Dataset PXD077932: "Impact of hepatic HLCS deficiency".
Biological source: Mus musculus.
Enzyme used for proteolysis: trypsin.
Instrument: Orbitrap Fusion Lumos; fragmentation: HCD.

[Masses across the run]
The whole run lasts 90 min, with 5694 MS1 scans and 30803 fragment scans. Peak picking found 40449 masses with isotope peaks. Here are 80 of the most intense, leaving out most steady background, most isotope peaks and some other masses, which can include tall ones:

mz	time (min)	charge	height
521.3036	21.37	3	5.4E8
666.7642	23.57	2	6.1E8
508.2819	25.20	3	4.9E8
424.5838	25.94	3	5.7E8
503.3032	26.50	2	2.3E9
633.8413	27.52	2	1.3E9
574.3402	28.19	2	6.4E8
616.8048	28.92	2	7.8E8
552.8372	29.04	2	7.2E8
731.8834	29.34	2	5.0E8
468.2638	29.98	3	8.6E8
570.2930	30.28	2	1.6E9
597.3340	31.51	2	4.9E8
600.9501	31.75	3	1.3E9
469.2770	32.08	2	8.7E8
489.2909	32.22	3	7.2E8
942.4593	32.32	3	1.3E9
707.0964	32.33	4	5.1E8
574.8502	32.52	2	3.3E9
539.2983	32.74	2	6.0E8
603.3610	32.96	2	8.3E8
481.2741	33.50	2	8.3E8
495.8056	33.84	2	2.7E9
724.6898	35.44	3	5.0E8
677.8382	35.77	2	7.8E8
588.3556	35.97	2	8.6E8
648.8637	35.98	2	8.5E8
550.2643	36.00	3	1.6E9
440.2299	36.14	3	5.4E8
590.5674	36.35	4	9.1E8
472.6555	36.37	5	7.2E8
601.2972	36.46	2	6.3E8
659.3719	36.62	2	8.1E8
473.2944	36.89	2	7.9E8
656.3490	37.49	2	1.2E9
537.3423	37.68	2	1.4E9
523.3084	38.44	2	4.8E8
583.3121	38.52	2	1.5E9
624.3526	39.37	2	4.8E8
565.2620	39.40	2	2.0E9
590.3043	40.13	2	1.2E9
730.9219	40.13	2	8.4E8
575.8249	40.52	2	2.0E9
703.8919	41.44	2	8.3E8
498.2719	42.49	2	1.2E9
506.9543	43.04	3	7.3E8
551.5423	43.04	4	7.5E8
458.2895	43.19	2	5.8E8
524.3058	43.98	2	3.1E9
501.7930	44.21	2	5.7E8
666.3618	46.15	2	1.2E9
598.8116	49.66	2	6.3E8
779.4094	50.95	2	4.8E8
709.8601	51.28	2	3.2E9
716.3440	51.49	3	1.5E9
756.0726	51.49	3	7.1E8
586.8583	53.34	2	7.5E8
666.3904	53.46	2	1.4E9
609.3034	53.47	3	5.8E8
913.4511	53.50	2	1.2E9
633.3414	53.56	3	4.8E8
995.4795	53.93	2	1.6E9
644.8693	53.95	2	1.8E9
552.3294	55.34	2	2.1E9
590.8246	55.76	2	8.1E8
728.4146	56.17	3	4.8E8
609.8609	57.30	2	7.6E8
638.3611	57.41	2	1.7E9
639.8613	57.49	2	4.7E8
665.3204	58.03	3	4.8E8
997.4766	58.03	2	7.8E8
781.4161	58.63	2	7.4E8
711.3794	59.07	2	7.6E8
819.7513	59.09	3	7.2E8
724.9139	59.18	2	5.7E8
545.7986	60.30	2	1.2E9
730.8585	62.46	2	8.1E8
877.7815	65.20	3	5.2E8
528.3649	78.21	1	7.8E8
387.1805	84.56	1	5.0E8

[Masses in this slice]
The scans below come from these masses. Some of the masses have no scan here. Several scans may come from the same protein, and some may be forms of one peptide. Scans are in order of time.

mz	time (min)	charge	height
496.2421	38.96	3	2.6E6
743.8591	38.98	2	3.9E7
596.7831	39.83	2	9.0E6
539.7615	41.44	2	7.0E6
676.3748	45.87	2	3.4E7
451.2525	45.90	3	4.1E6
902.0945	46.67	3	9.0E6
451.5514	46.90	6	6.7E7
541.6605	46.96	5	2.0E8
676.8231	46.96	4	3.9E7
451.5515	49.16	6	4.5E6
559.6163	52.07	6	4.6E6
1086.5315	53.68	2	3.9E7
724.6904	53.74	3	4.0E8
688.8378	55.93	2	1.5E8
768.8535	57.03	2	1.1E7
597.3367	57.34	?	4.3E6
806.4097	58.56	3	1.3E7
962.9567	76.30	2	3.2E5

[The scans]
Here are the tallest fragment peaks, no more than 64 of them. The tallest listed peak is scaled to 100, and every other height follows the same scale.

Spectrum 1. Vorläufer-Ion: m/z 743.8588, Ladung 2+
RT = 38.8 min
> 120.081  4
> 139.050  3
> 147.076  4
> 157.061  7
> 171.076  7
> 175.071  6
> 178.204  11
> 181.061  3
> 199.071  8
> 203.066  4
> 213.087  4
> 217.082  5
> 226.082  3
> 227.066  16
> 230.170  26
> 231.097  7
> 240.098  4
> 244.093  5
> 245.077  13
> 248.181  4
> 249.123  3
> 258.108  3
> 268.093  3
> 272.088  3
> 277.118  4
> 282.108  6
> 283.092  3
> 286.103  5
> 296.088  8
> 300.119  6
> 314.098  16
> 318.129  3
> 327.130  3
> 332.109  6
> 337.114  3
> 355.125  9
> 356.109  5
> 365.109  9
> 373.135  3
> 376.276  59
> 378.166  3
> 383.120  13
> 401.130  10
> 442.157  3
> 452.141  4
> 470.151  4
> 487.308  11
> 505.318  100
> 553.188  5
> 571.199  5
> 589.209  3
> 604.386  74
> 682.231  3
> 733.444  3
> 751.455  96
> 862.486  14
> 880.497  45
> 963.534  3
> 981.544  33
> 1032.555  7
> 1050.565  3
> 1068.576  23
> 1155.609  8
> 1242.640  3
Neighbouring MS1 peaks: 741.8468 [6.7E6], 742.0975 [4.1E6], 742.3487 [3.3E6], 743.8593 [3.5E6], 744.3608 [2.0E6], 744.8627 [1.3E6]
Peak annotations: y1 = 376.28; y2 = 505.32; y3 = 604.39; y4 = 751.46; y5 = 880.50; y6 = 981.54; y7 = 1068.58; y8 = 1155.61; y9 = 1242.64; b2 = 245.08; b3 = 332.11; y2-H2O = 487.31; y4-H2O = 733.44; y5-H2O = 862.49; y6-H2O = 963.53; y7-H2O = 1050.57; b2-H2O = 227.07; b3-H2O = 314.10; b4-H2O = 401.13; b6-H2O = 589.21; a2 = 217.08; SS-CO internal = 147.08; SS-H2O internal = 157.06; SS internal = 175.07; DS internal = 203.07; TE-H2O internal = 213.09; TE internal = 231.10; EF-CO internal = 249.12; EF internal = 277.12; STE-H2O internal = 300.12; STE internal = 318.13; TEF internal = 378.17; Imm-F = 120.08; tag ion = 230.17
Match: EDSSSTEFVEK(tmt)
Match confidence: 99%
Alternatives: nothing close

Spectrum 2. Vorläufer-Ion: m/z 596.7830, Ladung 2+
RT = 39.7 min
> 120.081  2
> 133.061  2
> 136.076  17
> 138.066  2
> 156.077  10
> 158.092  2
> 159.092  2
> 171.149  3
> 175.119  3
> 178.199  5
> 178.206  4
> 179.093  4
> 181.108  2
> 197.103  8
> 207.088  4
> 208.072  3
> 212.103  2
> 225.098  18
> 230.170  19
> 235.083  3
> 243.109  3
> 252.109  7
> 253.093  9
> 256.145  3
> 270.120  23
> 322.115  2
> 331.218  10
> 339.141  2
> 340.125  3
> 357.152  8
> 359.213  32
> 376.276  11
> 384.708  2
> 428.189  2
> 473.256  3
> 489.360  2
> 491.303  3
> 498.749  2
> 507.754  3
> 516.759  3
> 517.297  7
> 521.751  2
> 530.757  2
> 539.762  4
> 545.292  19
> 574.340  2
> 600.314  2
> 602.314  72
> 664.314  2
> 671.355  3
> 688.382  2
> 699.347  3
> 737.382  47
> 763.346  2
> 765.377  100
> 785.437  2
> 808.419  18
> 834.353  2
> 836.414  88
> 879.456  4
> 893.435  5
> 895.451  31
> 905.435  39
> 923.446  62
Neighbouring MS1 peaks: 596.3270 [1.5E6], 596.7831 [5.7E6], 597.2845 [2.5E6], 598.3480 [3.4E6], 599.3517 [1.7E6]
Peak annotations: y1 = 133.06; y2 = 270.12; y3 = 357.15; y4 = 428.19; y7 = 834.35; b1 = 359.21; b2 = 545.29; b3 = 602.31; b4 = 765.38; b5 = 836.41; b6 = 923.45; b7^2 = 530.76; y2-H2O = 252.11; y2-NH3 = 253.09; y3-H2O = 339.14; y3-NH3 = 340.13; b6-H2O = 905.44; b7-H2O^2 = 521.75; a1 = 331.22; a2 = 517.30; a4 = 737.38; a5 = 808.42; a6 = 895.45; SH-CO internal = 197.10; SH-H2O internal = 207.09; SH internal = 225.10; Imm-Y = 136.08; Imm-W = 159.09; tag ion = 230.17
Match: (tmt)-EWGYASHN
Match confidence: 99%
Alternatives: nothing close

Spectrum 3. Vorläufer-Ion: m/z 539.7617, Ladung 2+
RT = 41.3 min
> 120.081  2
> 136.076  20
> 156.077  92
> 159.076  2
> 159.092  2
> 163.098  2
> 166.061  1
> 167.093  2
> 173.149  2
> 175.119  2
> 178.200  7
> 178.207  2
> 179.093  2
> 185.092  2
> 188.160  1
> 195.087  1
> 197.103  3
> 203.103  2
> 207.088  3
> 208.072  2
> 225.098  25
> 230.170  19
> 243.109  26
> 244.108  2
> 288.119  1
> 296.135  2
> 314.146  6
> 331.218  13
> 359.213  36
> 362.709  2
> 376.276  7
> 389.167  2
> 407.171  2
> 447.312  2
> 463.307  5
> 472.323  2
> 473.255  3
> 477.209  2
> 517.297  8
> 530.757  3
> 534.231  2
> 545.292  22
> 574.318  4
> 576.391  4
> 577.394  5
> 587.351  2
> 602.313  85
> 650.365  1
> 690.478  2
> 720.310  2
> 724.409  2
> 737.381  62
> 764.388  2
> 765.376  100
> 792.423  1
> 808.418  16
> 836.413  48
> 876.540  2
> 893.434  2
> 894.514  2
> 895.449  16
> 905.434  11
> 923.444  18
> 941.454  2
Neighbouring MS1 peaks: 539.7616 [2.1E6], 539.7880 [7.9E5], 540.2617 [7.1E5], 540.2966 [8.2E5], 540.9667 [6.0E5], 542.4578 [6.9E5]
Relative to scan 2, the neutral mass is about 114.04 Da lighter. Shared peaks include that scan's b1, b2, b3, b4, b5 and b6. Moved by the same mass: scan 2's y2 to 156.08 (y1 here), y3 to 243.11 (y2 here), y4 to 314.15 (y3 here), y7 to 720.31 (y6 here).
Peak annotations: y1 = 156.08; y2 = 243.11; y3 = 314.15; y4 = 477.21; y5 = 534.23; y6 = 720.31; b1 = 359.21; b2 = 545.29; b3 = 602.31; b4 = 765.38; b5 = 836.41; b6 = 923.44; y2-H2O = 225.10; y3-H2O = 296.14; b6-H2O = 905.43; a1 = 331.22; a2 = 517.30; a3 = 574.32; a4 = 737.38; a5 = 808.42; a6 = 895.45; precursor-H2O^2 = 530.76; AS internal = 159.08; WG internal = 244.11; WGY internal = 407.17; Imm-Y = 136.08; Imm-W = 159.09; tag ion = 230.17
Match: (tmt)-EWGYASH
Match confidence: 99%
Alternatives: nothing close

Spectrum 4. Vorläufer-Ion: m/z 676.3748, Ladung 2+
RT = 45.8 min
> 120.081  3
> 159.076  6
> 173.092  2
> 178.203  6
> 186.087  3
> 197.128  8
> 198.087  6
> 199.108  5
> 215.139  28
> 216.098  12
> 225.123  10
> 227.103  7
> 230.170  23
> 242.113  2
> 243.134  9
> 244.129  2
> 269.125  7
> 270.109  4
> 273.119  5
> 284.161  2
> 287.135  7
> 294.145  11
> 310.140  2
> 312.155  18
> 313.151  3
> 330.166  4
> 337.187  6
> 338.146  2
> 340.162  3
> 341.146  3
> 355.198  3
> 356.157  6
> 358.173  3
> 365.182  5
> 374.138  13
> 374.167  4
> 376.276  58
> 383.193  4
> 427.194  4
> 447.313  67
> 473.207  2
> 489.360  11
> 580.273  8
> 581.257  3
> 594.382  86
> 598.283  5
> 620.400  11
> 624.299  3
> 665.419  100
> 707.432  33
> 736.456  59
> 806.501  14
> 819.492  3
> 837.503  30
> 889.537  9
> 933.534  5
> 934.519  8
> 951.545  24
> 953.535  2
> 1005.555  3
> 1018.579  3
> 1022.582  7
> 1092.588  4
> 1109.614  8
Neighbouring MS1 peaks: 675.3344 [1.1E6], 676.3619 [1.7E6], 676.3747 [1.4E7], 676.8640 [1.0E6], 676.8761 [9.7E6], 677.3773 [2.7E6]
Peak annotations: y1 = 376.28; y2 = 447.31; y3 = 594.38; y4 = 665.42; y5 = 736.46; y6 = 837.50; y7 = 951.55; y8 = 1022.58; y9 = 1109.61; b2 = 243.13; b3 = 330.17; y6-H2O = 819.49; y7-H2O = 933.53; y7-NH3 = 934.52; y8-NH3 = 1005.56; y9-NH3 = 1092.59; b2-H2O = 225.12; b3-H2O = 312.16; b4-H2O = 383.19; b6-H2O = 598.28; a2 = 215.14; SA internal = 159.08; TA internal = 173.09; AN internal = 186.09; NT-H2O internal = 198.09; NT internal = 216.10; TAA internal = 244.13; ANT-H2O internal = 269.13; SAN internal = 273.12; ANT internal = 287.14; ANTA internal = 358.17; SANT internal = 374.17; Imm-F = 120.08; tag ion = 230.17
Match: ELSANTAAFAK(tmt)
Match confidence: 99%
Alternatives: nothing close

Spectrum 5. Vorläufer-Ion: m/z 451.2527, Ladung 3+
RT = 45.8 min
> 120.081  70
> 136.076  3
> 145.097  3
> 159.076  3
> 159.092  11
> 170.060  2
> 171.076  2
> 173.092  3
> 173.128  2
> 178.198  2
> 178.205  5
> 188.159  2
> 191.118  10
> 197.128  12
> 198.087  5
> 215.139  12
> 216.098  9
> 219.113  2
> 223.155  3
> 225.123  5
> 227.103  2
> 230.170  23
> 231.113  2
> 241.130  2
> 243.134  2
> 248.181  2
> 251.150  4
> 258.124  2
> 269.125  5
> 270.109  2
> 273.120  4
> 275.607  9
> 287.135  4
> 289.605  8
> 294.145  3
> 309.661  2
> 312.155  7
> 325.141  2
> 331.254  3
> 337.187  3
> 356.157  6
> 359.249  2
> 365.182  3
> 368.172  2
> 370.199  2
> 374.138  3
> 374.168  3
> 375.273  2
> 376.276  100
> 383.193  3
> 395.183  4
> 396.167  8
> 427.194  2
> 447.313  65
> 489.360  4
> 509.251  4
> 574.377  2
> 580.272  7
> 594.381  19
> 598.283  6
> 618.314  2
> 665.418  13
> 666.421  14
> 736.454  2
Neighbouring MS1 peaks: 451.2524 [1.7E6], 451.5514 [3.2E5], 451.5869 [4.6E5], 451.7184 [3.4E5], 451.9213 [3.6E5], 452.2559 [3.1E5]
The same neutral mass as scan 4, in a different charge state and at about the same time. Shared peaks include that scan's b2, y1, y2, y3, y4 and y5.
Peak annotations: y1 = 376.28; y2 = 447.31; y3 = 594.38; y4 = 665.42; y5 = 736.45; b2 = 243.13; y1-NH3 = 359.25; b2-H2O = 225.12; b3-H2O = 312.16; b4-H2O = 383.19; b6-H2O = 598.28; a2 = 215.14; TA-CO internal = 145.10; SA internal = 159.08; TA internal = 173.09; AF-CO internal = 191.12; NT-H2O internal = 198.09; NT internal = 216.10; AF internal = 219.11; ANT-H2O internal = 269.13; SAN internal = 273.12; ANT internal = 287.14; SANT internal = 374.17; Imm-F = 120.08; tag ion = 230.17
Match: ELSANTAAFAK(tmt)
Match confidence: 99%
Alternatives: nothing close

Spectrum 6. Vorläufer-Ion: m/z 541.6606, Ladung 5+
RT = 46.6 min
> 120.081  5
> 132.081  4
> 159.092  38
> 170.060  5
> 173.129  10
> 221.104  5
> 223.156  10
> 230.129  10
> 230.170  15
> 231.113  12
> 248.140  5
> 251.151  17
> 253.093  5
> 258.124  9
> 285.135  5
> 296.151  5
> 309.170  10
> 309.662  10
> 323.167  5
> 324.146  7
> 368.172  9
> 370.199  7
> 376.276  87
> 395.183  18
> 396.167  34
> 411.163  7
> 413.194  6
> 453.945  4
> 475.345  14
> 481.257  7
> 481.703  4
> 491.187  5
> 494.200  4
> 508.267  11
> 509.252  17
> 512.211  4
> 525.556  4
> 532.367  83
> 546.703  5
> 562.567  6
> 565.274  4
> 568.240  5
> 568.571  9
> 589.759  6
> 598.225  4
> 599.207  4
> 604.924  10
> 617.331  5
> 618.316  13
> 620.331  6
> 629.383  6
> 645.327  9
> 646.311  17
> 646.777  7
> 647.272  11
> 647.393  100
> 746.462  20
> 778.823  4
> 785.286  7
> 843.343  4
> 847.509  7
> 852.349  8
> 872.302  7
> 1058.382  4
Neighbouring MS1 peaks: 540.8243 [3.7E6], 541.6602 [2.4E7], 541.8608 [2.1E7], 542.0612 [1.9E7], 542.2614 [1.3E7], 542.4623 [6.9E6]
Peak annotations: y1 = 376.28; y2 = 475.35; y3 = 532.37; y4 = 647.39; y5 = 746.46; y6 = 847.51; b3 = 413.19; y4-H2O = 629.38; y10-H2O^2 = 620.33; b2-H2O = 258.12; b3-H2O = 395.18; b3-NH3 = 396.17; b4-H2O = 508.27; b4-NH3 = 509.25; b5-H2O = 645.33; b5-NH3 = 646.31; b5-H2O^2 = 323.17; b10-NH3^2 = 589.76; b11-H2O^2 = 646.78; b11-NH3^2 = 647.27; b15-NH3^2 = 852.35; a2 = 248.14; HL-CO internal = 223.16; HL internal = 251.15; DH internal = 253.09; FH internal = 285.14; HW-CO internal = 296.15; HW internal = 324.15; HGSE internal = 411.16; Imm-F = 120.08; Imm-W = 159.09; tag ion = 230.17
Match: QFHLHWGSSDDHGSEHTVDGVK(tmt)
Match confidence: 90%
Alternatives: nothing close

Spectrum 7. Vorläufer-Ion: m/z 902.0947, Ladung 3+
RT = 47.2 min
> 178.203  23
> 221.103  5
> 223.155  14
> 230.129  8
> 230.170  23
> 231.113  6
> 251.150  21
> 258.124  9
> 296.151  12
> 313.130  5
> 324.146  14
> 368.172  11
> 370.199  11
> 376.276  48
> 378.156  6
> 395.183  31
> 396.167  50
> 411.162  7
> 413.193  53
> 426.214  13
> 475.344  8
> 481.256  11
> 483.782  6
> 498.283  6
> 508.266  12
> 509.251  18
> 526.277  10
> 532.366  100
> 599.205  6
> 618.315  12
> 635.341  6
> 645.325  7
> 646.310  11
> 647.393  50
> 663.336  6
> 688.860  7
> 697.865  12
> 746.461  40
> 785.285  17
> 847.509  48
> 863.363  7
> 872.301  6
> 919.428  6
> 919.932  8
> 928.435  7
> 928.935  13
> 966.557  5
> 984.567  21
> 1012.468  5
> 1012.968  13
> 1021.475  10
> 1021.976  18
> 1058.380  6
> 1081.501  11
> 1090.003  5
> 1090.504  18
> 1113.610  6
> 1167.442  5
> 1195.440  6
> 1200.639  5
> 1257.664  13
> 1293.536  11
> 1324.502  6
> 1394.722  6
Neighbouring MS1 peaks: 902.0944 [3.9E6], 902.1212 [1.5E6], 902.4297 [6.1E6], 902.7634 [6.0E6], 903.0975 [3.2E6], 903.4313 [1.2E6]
Same neutral mass as scan 6, at another charge. The peaks in common include scan 6's b3, y1, y2, y3, y4, y5 and y6.
Peak annotations: y1 = 376.28; y2 = 475.34; y3 = 532.37; y4 = 647.39; y5 = 746.46; y6 = 847.51; y7 = 984.57; y8 = 1113.61; y9 = 1200.64; y10 = 1257.66; y11 = 1394.72; y11^2 = 697.87; y16^2 = 928.44; y17^2 = 1021.48; y18^2 = 1090.00; b3 = 413.19; b4 = 526.28; b5 = 663.34; y7-H2O = 966.56; y7-H2O^2 = 483.78; y11-H2O^2 = 688.86; y16-H2O^2 = 919.43; y17-H2O^2 = 1012.47; y17-NH3^2 = 1012.97; b2-H2O = 258.12; b3-H2O = 395.18; b3-NH3 = 396.17; b4-H2O = 508.27; b4-NH3 = 509.25; b5-H2O = 645.33; b5-NH3 = 646.31; b11-NH3 = 1293.54; a4 = 498.28; a5 = 635.34; HL-CO internal = 223.16; HL internal = 251.15; HW-CO internal = 296.15; HW internal = 324.15; HGSE internal = 411.16; tag ion = 230.17; y16-H2O^2 isotope = 919.93; y16^2 isotope = 928.94; y17^2 isotope = 1021.98
Match: QFHLHWGSSDDHGSEHTVDGVK(tmt)
Match confidence: 99%
Alternatives: nothing close

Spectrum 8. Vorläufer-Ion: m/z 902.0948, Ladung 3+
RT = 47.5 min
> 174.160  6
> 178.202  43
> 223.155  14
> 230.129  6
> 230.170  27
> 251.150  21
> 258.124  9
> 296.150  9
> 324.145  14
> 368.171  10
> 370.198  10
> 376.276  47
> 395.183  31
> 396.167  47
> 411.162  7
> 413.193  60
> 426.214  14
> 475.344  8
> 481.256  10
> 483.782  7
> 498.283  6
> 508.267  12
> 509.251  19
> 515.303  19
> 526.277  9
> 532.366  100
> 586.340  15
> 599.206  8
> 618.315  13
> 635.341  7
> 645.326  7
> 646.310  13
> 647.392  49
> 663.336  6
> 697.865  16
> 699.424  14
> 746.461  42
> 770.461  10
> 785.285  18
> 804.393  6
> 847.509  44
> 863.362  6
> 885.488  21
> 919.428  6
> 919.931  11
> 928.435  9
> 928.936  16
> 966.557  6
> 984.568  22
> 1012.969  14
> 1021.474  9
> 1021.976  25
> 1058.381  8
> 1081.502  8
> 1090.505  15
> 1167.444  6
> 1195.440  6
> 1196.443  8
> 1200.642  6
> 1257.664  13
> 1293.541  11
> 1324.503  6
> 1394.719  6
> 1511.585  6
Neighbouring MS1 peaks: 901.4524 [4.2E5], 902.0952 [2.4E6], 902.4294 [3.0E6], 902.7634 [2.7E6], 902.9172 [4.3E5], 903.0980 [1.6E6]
The same precursor as scan 7 and at about the same time. Shared peaks include scan 7's y6, y7, y9, y10, y11, y11^2, y16^2 and y17^2.
Peak annotations: y1 = 376.28; y2 = 475.34; y3 = 532.37; y4 = 647.39; y5 = 746.46; y6 = 847.51; y7 = 984.57; y9 = 1200.64; y10 = 1257.66; y11 = 1394.72; y11^2 = 697.87; y16^2 = 928.44; y17^2 = 1021.47; b3 = 413.19; b4 = 526.28; b5 = 663.34; y7-H2O = 966.56; y7-H2O^2 = 483.78; y16-H2O^2 = 919.43; y17-NH3^2 = 1012.97; b2-H2O = 258.12; b3-H2O = 395.18; b3-NH3 = 396.17; b4-H2O = 508.27; b4-NH3 = 509.25; b5-H2O = 645.33; b5-NH3 = 646.31; a4 = 498.28; a5 = 635.34; HL-CO internal = 223.16; HL internal = 251.15; HW-CO internal = 296.15; HW internal = 324.15; HGSE internal = 411.16; tag ion = 230.17; y16-H2O^2 isotope = 919.93; y16^2 isotope = 928.94
Match: QFHLHWGSSDDHGSEHTVDGVK(tmt)
Match confidence: 99%
Alternatives: nothing close

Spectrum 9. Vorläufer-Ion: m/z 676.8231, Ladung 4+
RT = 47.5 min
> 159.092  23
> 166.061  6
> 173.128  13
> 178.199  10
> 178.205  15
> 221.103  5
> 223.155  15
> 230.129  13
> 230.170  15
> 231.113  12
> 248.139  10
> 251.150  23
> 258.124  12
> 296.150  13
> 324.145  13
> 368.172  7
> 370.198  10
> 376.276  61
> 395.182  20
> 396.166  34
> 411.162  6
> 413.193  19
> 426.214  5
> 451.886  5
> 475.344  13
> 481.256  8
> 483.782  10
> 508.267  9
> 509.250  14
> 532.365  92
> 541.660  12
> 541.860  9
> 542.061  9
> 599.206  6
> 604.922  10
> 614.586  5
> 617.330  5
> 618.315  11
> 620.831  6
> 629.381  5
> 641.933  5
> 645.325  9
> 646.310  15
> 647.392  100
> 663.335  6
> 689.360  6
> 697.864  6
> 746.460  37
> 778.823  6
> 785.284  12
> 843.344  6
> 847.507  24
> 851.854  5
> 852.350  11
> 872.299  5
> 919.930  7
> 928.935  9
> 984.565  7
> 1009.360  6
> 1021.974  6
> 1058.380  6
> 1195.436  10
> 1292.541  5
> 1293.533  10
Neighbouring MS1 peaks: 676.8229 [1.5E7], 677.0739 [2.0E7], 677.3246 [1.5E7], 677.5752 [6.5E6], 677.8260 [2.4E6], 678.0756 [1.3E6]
The same neutral mass as scan 8, at another charge and at about the same time. The peaks in common include scan 8's y1, y2, y3, y4, y5, y6, y7 and y11^2.
Peak annotations: y1 = 376.28; y2 = 475.34; y3 = 532.37; y4 = 647.39; y5 = 746.46; y6 = 847.51; y7 = 984.57; y11^2 = 697.86; b3 = 413.19; b5 = 663.34; y4-H2O = 629.38; y7-H2O^2 = 483.78; b2-H2O = 258.12; b3-H2O = 395.18; b3-NH3 = 396.17; b4-H2O = 508.27; b4-NH3 = 509.25; b5-H2O = 645.33; b5-NH3 = 646.31; b11-H2O = 1292.54; b11-NH3 = 1293.53; b15-H2O^2 = 851.85; b15-NH3^2 = 852.35; a2 = 248.14; HL-CO internal = 223.16; HL internal = 251.15; HW-CO internal = 296.15; HW internal = 324.15; HGSE internal = 411.16; Imm-W = 159.09; tag ion = 230.17
Match: QFHLHWGSSDDHGSEHTVDGVK(tmt)
Match confidence: 90%
Alternatives: nothing close

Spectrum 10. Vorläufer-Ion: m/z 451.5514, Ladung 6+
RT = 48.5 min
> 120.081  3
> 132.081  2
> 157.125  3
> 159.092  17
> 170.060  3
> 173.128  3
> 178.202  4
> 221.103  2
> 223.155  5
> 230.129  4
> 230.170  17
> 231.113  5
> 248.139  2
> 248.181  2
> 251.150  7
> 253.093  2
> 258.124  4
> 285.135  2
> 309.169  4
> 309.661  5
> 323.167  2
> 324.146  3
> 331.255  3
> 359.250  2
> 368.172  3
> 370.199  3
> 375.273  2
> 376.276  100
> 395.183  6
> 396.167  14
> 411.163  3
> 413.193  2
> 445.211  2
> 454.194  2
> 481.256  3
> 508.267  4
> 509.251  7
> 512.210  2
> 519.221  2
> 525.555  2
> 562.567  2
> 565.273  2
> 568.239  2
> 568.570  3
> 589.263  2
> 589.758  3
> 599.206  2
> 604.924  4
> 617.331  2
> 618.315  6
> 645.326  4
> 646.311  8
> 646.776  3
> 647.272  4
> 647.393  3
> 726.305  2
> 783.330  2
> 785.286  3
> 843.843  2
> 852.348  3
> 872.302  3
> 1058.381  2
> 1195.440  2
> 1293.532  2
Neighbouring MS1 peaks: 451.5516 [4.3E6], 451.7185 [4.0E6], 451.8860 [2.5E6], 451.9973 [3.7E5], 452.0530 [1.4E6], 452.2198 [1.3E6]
The same neutral mass as scan 9, at another charge. Recurring here: that scan's b3, y1 and y4.
Peak annotations: y1 = 376.28; y4 = 647.39; b3 = 413.19; y1-NH3 = 359.25; b2-H2O = 258.12; b3-H2O = 395.18; b3-NH3 = 396.17; b4-H2O = 508.27; b4-NH3 = 509.25; b5-H2O = 645.33; b5-NH3 = 646.31; b5-H2O^2 = 323.17; b7-NH3^2 = 445.21; b10-H2O^2 = 589.26; b10-NH3^2 = 589.76; b11-NH3 = 1293.53; b11-H2O^2 = 646.78; b11-NH3^2 = 647.27; b15-NH3^2 = 852.35; a2 = 248.14; HL-CO internal = 223.16; HL internal = 251.15; DH internal = 253.09; FH internal = 285.14; HW internal = 324.15; HGSE internal = 411.16; Imm-F = 120.08; Imm-W = 159.09; tag ion = 230.17
Match: QFHLHWGSSDDHGSEHTVDGVK(tmt)
Match confidence: 60%
Alternatives: nothing close

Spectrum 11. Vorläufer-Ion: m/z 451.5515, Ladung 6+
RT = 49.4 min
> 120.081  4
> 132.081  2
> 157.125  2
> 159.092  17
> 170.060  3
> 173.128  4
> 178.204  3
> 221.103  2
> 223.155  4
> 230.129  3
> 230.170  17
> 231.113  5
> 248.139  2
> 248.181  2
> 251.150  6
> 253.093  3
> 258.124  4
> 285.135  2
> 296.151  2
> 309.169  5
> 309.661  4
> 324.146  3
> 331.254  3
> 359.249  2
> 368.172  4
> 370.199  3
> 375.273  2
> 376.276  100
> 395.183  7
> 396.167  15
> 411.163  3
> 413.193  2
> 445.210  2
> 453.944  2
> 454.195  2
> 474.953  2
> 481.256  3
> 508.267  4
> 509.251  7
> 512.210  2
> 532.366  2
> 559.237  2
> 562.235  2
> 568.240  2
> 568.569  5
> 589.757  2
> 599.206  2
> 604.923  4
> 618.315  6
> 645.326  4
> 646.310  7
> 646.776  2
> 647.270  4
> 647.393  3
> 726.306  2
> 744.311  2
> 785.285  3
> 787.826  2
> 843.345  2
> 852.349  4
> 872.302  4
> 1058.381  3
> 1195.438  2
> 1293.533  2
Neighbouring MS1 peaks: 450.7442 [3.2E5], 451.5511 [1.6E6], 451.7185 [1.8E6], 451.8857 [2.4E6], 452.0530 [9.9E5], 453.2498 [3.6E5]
Same neutral mass as scan 6, at another charge, but 3 min later. Recurring here: that scan's b3, y1, y3 and y4.
Peak annotations: y1 = 376.28; y3 = 532.37; y4 = 647.39; b3 = 413.19; y1-NH3 = 359.25; b2-H2O = 258.12; b3-H2O = 395.18; b3-NH3 = 396.17; b4-H2O = 508.27; b4-NH3 = 509.25; b5-H2O = 645.33; b5-NH3 = 646.31; b7-NH3^2 = 445.21; b10-NH3^2 = 589.76; b11-NH3 = 1293.53; b11-H2O^2 = 646.78; b11-NH3^2 = 647.27; b13-NH3^2 = 744.31; b14-NH3^2 = 787.83; b15-NH3^2 = 852.35; a2 = 248.14; HL-CO internal = 223.16; HL internal = 251.15; DH internal = 253.09; FH internal = 285.14; HW-CO internal = 296.15; HW internal = 324.15; HGSE internal = 411.16; Imm-F = 120.08; Imm-W = 159.09; tag ion = 230.17
Match: QFHLHWGSSDDHGSEHTVDGVK(tmt)
Match confidence: 60%
Alternatives: nothing close

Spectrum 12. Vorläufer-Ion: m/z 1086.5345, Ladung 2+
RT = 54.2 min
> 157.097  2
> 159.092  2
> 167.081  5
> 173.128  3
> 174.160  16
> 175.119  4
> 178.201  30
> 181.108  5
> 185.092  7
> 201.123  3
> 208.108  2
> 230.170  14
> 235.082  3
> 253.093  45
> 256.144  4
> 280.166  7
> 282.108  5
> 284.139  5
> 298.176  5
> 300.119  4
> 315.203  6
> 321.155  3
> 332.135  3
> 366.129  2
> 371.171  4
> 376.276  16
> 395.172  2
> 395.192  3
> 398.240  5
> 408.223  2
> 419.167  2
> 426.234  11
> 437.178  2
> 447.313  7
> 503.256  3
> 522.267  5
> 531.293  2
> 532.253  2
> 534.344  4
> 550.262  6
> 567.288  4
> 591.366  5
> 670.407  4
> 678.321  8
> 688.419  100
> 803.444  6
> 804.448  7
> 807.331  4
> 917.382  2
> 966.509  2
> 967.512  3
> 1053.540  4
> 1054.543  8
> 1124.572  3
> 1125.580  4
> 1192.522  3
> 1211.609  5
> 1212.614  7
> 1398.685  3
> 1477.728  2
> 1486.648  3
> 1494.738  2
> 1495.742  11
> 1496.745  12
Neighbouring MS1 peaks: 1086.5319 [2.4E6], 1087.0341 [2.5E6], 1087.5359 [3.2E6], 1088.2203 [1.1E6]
Peak annotations: y1 = 376.28; y2 = 447.31; y3 = 534.34; y4 = 591.37; y5 = 688.42; y6 = 803.44; y7 = 966.51; y8 = 1053.54; y9 = 1124.57; y10 = 1211.61; y12 = 1494.74; b2 = 253.09; b4 = 437.18; b5 = 550.26; b6 = 678.32; y5-H2O = 670.41; b2-H2O = 235.08; b3-H2O = 332.14; b4-H2O = 419.17; b5-H2O = 532.25; a5 = 522.27; PS-CO internal = 157.10; PS-H2O internal = 167.08; SL-CO internal = 173.13; PS internal = 185.09; SL internal = 201.12; PW-CO internal = 256.14; PSL-H2O internal = 280.17; DPS-H2O internal = 282.11; PW internal = 284.14; PSL internal = 298.18; DPS internal = 300.12; SYD internal = 366.13; PWS internal = 371.17; PSLQ internal = 426.23; Imm-W = 159.09; tag ion = 230.17; y9 isotope = 1125.58; y10 isotope = 1212.61
Match: HDPSLQPWSASYDPGSAK(tmt)
Match confidence: 99%
Alternatives: nothing close

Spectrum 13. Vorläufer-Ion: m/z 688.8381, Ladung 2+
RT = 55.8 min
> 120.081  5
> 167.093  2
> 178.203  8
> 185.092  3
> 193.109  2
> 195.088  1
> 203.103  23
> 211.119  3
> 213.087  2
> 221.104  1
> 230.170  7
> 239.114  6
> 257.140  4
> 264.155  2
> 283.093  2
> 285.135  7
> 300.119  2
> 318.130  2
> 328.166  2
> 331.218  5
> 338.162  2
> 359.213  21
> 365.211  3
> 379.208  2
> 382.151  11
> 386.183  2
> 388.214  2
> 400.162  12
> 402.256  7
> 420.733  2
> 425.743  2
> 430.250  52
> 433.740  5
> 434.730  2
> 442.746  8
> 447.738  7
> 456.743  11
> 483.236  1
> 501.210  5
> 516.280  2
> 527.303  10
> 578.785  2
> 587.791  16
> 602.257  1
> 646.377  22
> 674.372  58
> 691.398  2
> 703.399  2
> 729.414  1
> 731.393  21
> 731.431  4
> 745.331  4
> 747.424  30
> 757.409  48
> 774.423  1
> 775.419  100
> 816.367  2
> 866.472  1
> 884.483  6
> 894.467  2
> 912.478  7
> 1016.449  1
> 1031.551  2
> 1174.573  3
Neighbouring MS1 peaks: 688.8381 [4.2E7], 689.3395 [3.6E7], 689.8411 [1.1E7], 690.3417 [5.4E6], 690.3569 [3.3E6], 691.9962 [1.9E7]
Peak annotations: y2 = 203.10; y3 = 318.13; y5 = 602.26; b1 = 359.21; b2 = 430.25; b3 = 527.30; b4 = 674.37; b5 = 775.42; b6 = 912.48; b6^2 = 456.74; b8 = 1174.57; b8^2 = 587.79; y2-H2O = 185.09; y3-H2O = 300.12; b5-H2O = 757.41; b6-H2O = 894.47; b6-H2O^2 = 447.74; b8-H2O^2 = 578.79; a1 = 331.22; a2 = 402.26; a4 = 646.38; a5 = 747.42; a6 = 884.48; TH-CO internal = 211.12; DP internal = 213.09; TH-H2O internal = 221.10; TH internal = 239.11; HF-CO internal = 257.14; HF internal = 285.14; FTH internal = 386.18; HFD internal = 400.16; PFTH internal = 483.24; THFD internal = 501.21; PFTHFD internal = 745.33; Imm-F = 120.08; tag ion = 230.17
Match: (tmt)-EAPFTHFDPS
Match confidence: 99%
Alternatives: nothing close

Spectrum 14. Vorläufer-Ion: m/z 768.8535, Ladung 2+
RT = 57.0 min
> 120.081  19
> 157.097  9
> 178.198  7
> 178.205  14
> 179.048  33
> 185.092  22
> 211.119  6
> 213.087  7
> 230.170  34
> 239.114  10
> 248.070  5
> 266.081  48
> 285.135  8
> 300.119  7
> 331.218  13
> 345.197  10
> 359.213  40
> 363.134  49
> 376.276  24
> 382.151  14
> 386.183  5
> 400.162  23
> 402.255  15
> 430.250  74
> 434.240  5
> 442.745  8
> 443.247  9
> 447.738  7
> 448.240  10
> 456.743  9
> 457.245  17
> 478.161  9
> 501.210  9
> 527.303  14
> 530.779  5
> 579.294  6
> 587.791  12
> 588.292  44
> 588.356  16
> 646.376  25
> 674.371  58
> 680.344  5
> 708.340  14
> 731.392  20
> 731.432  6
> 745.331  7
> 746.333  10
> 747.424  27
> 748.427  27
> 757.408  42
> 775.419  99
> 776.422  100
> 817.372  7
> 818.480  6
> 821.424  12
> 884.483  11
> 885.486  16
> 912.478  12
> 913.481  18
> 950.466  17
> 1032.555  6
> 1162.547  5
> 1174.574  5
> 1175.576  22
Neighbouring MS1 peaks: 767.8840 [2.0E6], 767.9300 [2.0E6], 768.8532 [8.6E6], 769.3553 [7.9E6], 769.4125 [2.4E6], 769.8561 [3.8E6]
Compared with scan 13, the neutral mass is about 160.03 Da heavier. Shared peaks include scan 13's b2, b3, b4, b5, b6, b6^2, b8 and b8^2. Shifted by that mass: scan 13's y2 to 363.13 (y3 here), y3 to 478.16 (y4 here).
Peak annotations: y1 = 179.05; y2 = 266.08; y3 = 363.13; y4 = 478.16; b1 = 359.21; b2 = 430.25; b3 = 527.30; b4 = 674.37; b5 = 775.42; b6 = 912.48; b6^2 = 456.74; b8 = 1174.57; b8^2 = 587.79; y2-H2O = 248.07; b5-H2O = 757.41; b6-H2O^2 = 447.74; a1 = 331.22; a2 = 402.26; a4 = 646.38; a5 = 747.42; a6 = 884.48; PS-CO internal = 157.10; PS internal = 185.09; TH-CO internal = 211.12; DP internal = 213.09; TH internal = 239.11; HF internal = 285.14; DPS internal = 300.12; FTH internal = 386.18; HFD internal = 400.16; THFD internal = 501.21; PFTHFD internal = 745.33; Imm-F = 120.08; tag ion = 230.17; b5 isotope = 776.42
Match: (tmt)-EAPFTHFDPSC(cam)
Match confidence: 99%
Alternatives: nothing close

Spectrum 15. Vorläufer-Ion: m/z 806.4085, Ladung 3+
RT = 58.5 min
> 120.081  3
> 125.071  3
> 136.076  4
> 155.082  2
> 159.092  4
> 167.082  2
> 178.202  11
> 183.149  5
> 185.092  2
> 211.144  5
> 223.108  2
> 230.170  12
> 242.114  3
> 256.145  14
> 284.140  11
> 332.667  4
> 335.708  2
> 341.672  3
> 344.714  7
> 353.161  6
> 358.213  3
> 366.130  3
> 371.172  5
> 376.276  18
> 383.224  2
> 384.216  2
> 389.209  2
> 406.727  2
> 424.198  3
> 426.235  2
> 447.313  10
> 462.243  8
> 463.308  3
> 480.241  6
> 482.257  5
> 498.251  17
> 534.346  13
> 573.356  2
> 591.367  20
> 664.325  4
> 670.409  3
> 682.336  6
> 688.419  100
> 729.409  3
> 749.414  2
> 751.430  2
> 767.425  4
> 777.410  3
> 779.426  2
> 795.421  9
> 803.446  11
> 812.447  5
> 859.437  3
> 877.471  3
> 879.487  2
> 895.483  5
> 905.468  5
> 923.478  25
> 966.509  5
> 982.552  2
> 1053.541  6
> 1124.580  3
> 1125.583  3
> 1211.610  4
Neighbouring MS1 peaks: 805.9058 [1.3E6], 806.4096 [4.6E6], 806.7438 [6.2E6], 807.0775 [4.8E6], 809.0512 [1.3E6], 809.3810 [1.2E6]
Against scan 12, the neutral mass is about 245.15 Da heavier. Shared peaks include scan 12's y3, y4, y5, y6, y7, y8, y9 and y10. Shifted by that mass: scan 12's b2 to 498.25, b4 to 682.34, b5 to 795.42, b6 to 923.48.
Peak annotations: y1 = 376.28; y2 = 447.31; y3 = 534.35; y4 = 591.37; y5 = 688.42; y5^2 = 344.71; y6 = 803.45; y7 = 966.51; y8 = 1053.54; y9 = 1124.58; y10 = 1211.61; b1 = 383.22; b2 = 498.25; b4 = 682.34; b4^2 = 341.67; b5 = 795.42; b6 = 923.48; b6^2 = 462.24; y4-H2O = 573.36; y5-H2O = 670.41; y5-H2O^2 = 335.71; y14-H2O^2 = 859.44; b2-H2O = 480.24; b4-H2O = 664.33; b4-H2O^2 = 332.67; b5-H2O = 777.41; b5-H2O^2 = 389.21; b6-H2O = 905.47; a5 = 767.43; a6 = 895.48; PG internal = 155.08; PS-H2O internal = 167.08; PS internal = 185.09; PGS internal = 242.11; PW-CO internal = 256.15; PW internal = 284.14; PWS-H2O internal = 353.16; SYD internal = 366.13; PWS internal = 371.17; PSLQ internal = 426.24; Imm-Y = 136.08; Imm-W = 159.09; tag ion = 230.17; y9 isotope = 1125.58
Match: (tmt)-H(ox)DPSLQPWSASYDPGSAK(tmt)
Match confidence: 75%
Alternatives: nothing close

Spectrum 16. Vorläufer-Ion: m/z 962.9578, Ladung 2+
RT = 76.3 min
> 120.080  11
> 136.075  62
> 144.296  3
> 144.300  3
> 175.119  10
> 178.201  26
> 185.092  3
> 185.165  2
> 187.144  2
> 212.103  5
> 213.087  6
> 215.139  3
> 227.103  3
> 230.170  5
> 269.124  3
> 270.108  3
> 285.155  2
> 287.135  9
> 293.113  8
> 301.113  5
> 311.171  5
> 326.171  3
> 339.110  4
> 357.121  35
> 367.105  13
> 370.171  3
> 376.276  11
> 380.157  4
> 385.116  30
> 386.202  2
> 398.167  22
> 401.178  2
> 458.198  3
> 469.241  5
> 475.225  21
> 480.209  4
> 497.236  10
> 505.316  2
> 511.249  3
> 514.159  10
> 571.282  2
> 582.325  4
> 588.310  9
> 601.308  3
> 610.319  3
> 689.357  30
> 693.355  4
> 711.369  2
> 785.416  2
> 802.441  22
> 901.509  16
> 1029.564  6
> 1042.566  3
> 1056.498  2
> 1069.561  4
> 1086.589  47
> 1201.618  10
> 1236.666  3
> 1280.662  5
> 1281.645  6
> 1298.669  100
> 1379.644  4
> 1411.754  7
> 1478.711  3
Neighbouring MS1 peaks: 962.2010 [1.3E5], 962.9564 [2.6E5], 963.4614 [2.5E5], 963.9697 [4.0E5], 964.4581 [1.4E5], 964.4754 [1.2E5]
Peak annotations: no ion series assigned
Match: not identified

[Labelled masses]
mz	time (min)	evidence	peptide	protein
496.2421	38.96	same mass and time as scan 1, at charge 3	EDSSSTEFVEK(tmt)	Snx2
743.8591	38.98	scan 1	EDSSSTEFVEK(tmt)	Snx2
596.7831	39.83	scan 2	(tmt)-EWGYASHN	Ca3
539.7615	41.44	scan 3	(tmt)-EWGYASH	Ca3
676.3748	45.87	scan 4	ELSANTAAFAK(tmt)	Snx2
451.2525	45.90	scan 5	ELSANTAAFAK(tmt)	Snx2
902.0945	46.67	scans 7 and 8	QFHLHWGSSDDHGSEHTVDGVK(tmt)	Ca3
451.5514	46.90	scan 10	QFHLHWGSSDDHGSEHTVDGVK(tmt) (uncertain)	Ca3, if the peptide is right
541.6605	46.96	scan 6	QFHLHWGSSDDHGSEHTVDGVK(tmt)	Ca3
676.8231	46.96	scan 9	QFHLHWGSSDDHGSEHTVDGVK(tmt)	Ca3
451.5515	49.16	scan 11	QFHLHWGSSDDHGSEHTVDGVK(tmt) (uncertain)	Ca3, if the peptide is right
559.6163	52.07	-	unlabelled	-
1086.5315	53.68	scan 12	HDPSLQPWSASYDPGSAK(tmt)	Ca3
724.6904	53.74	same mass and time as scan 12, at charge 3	HDPSLQPWSASYDPGSAK(tmt)	Ca3
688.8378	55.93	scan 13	(tmt)-EAPFTHFDPS	Ca3
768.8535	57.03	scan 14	(tmt)-EAPFTHFDPSC(cam)	Ca3
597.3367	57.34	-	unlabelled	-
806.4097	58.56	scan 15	(tmt)-H(ox)DPSLQPWSASYDPGSAK(tmt) (uncertain)	Ca3, if the peptide is right
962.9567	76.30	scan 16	unlabelled	-

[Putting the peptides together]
- Scans 1, 4 and 5: 2 peptides of Sorting nexin-2 (Snx2, Q9CWK8). These scans cover residues 224-234 and 336-346 of its 519 residues.
- Scans 2, 3, 6, 7, 8, 9, 12, 13 and 14: 6 peptides of Carbonic anhydrase 3 (Ca3, P16015). These scans cover residues 4-11, 40-57, 92-113 and 172-182 of its 260 residues. Scans 10, 11 and 15 may belong here too.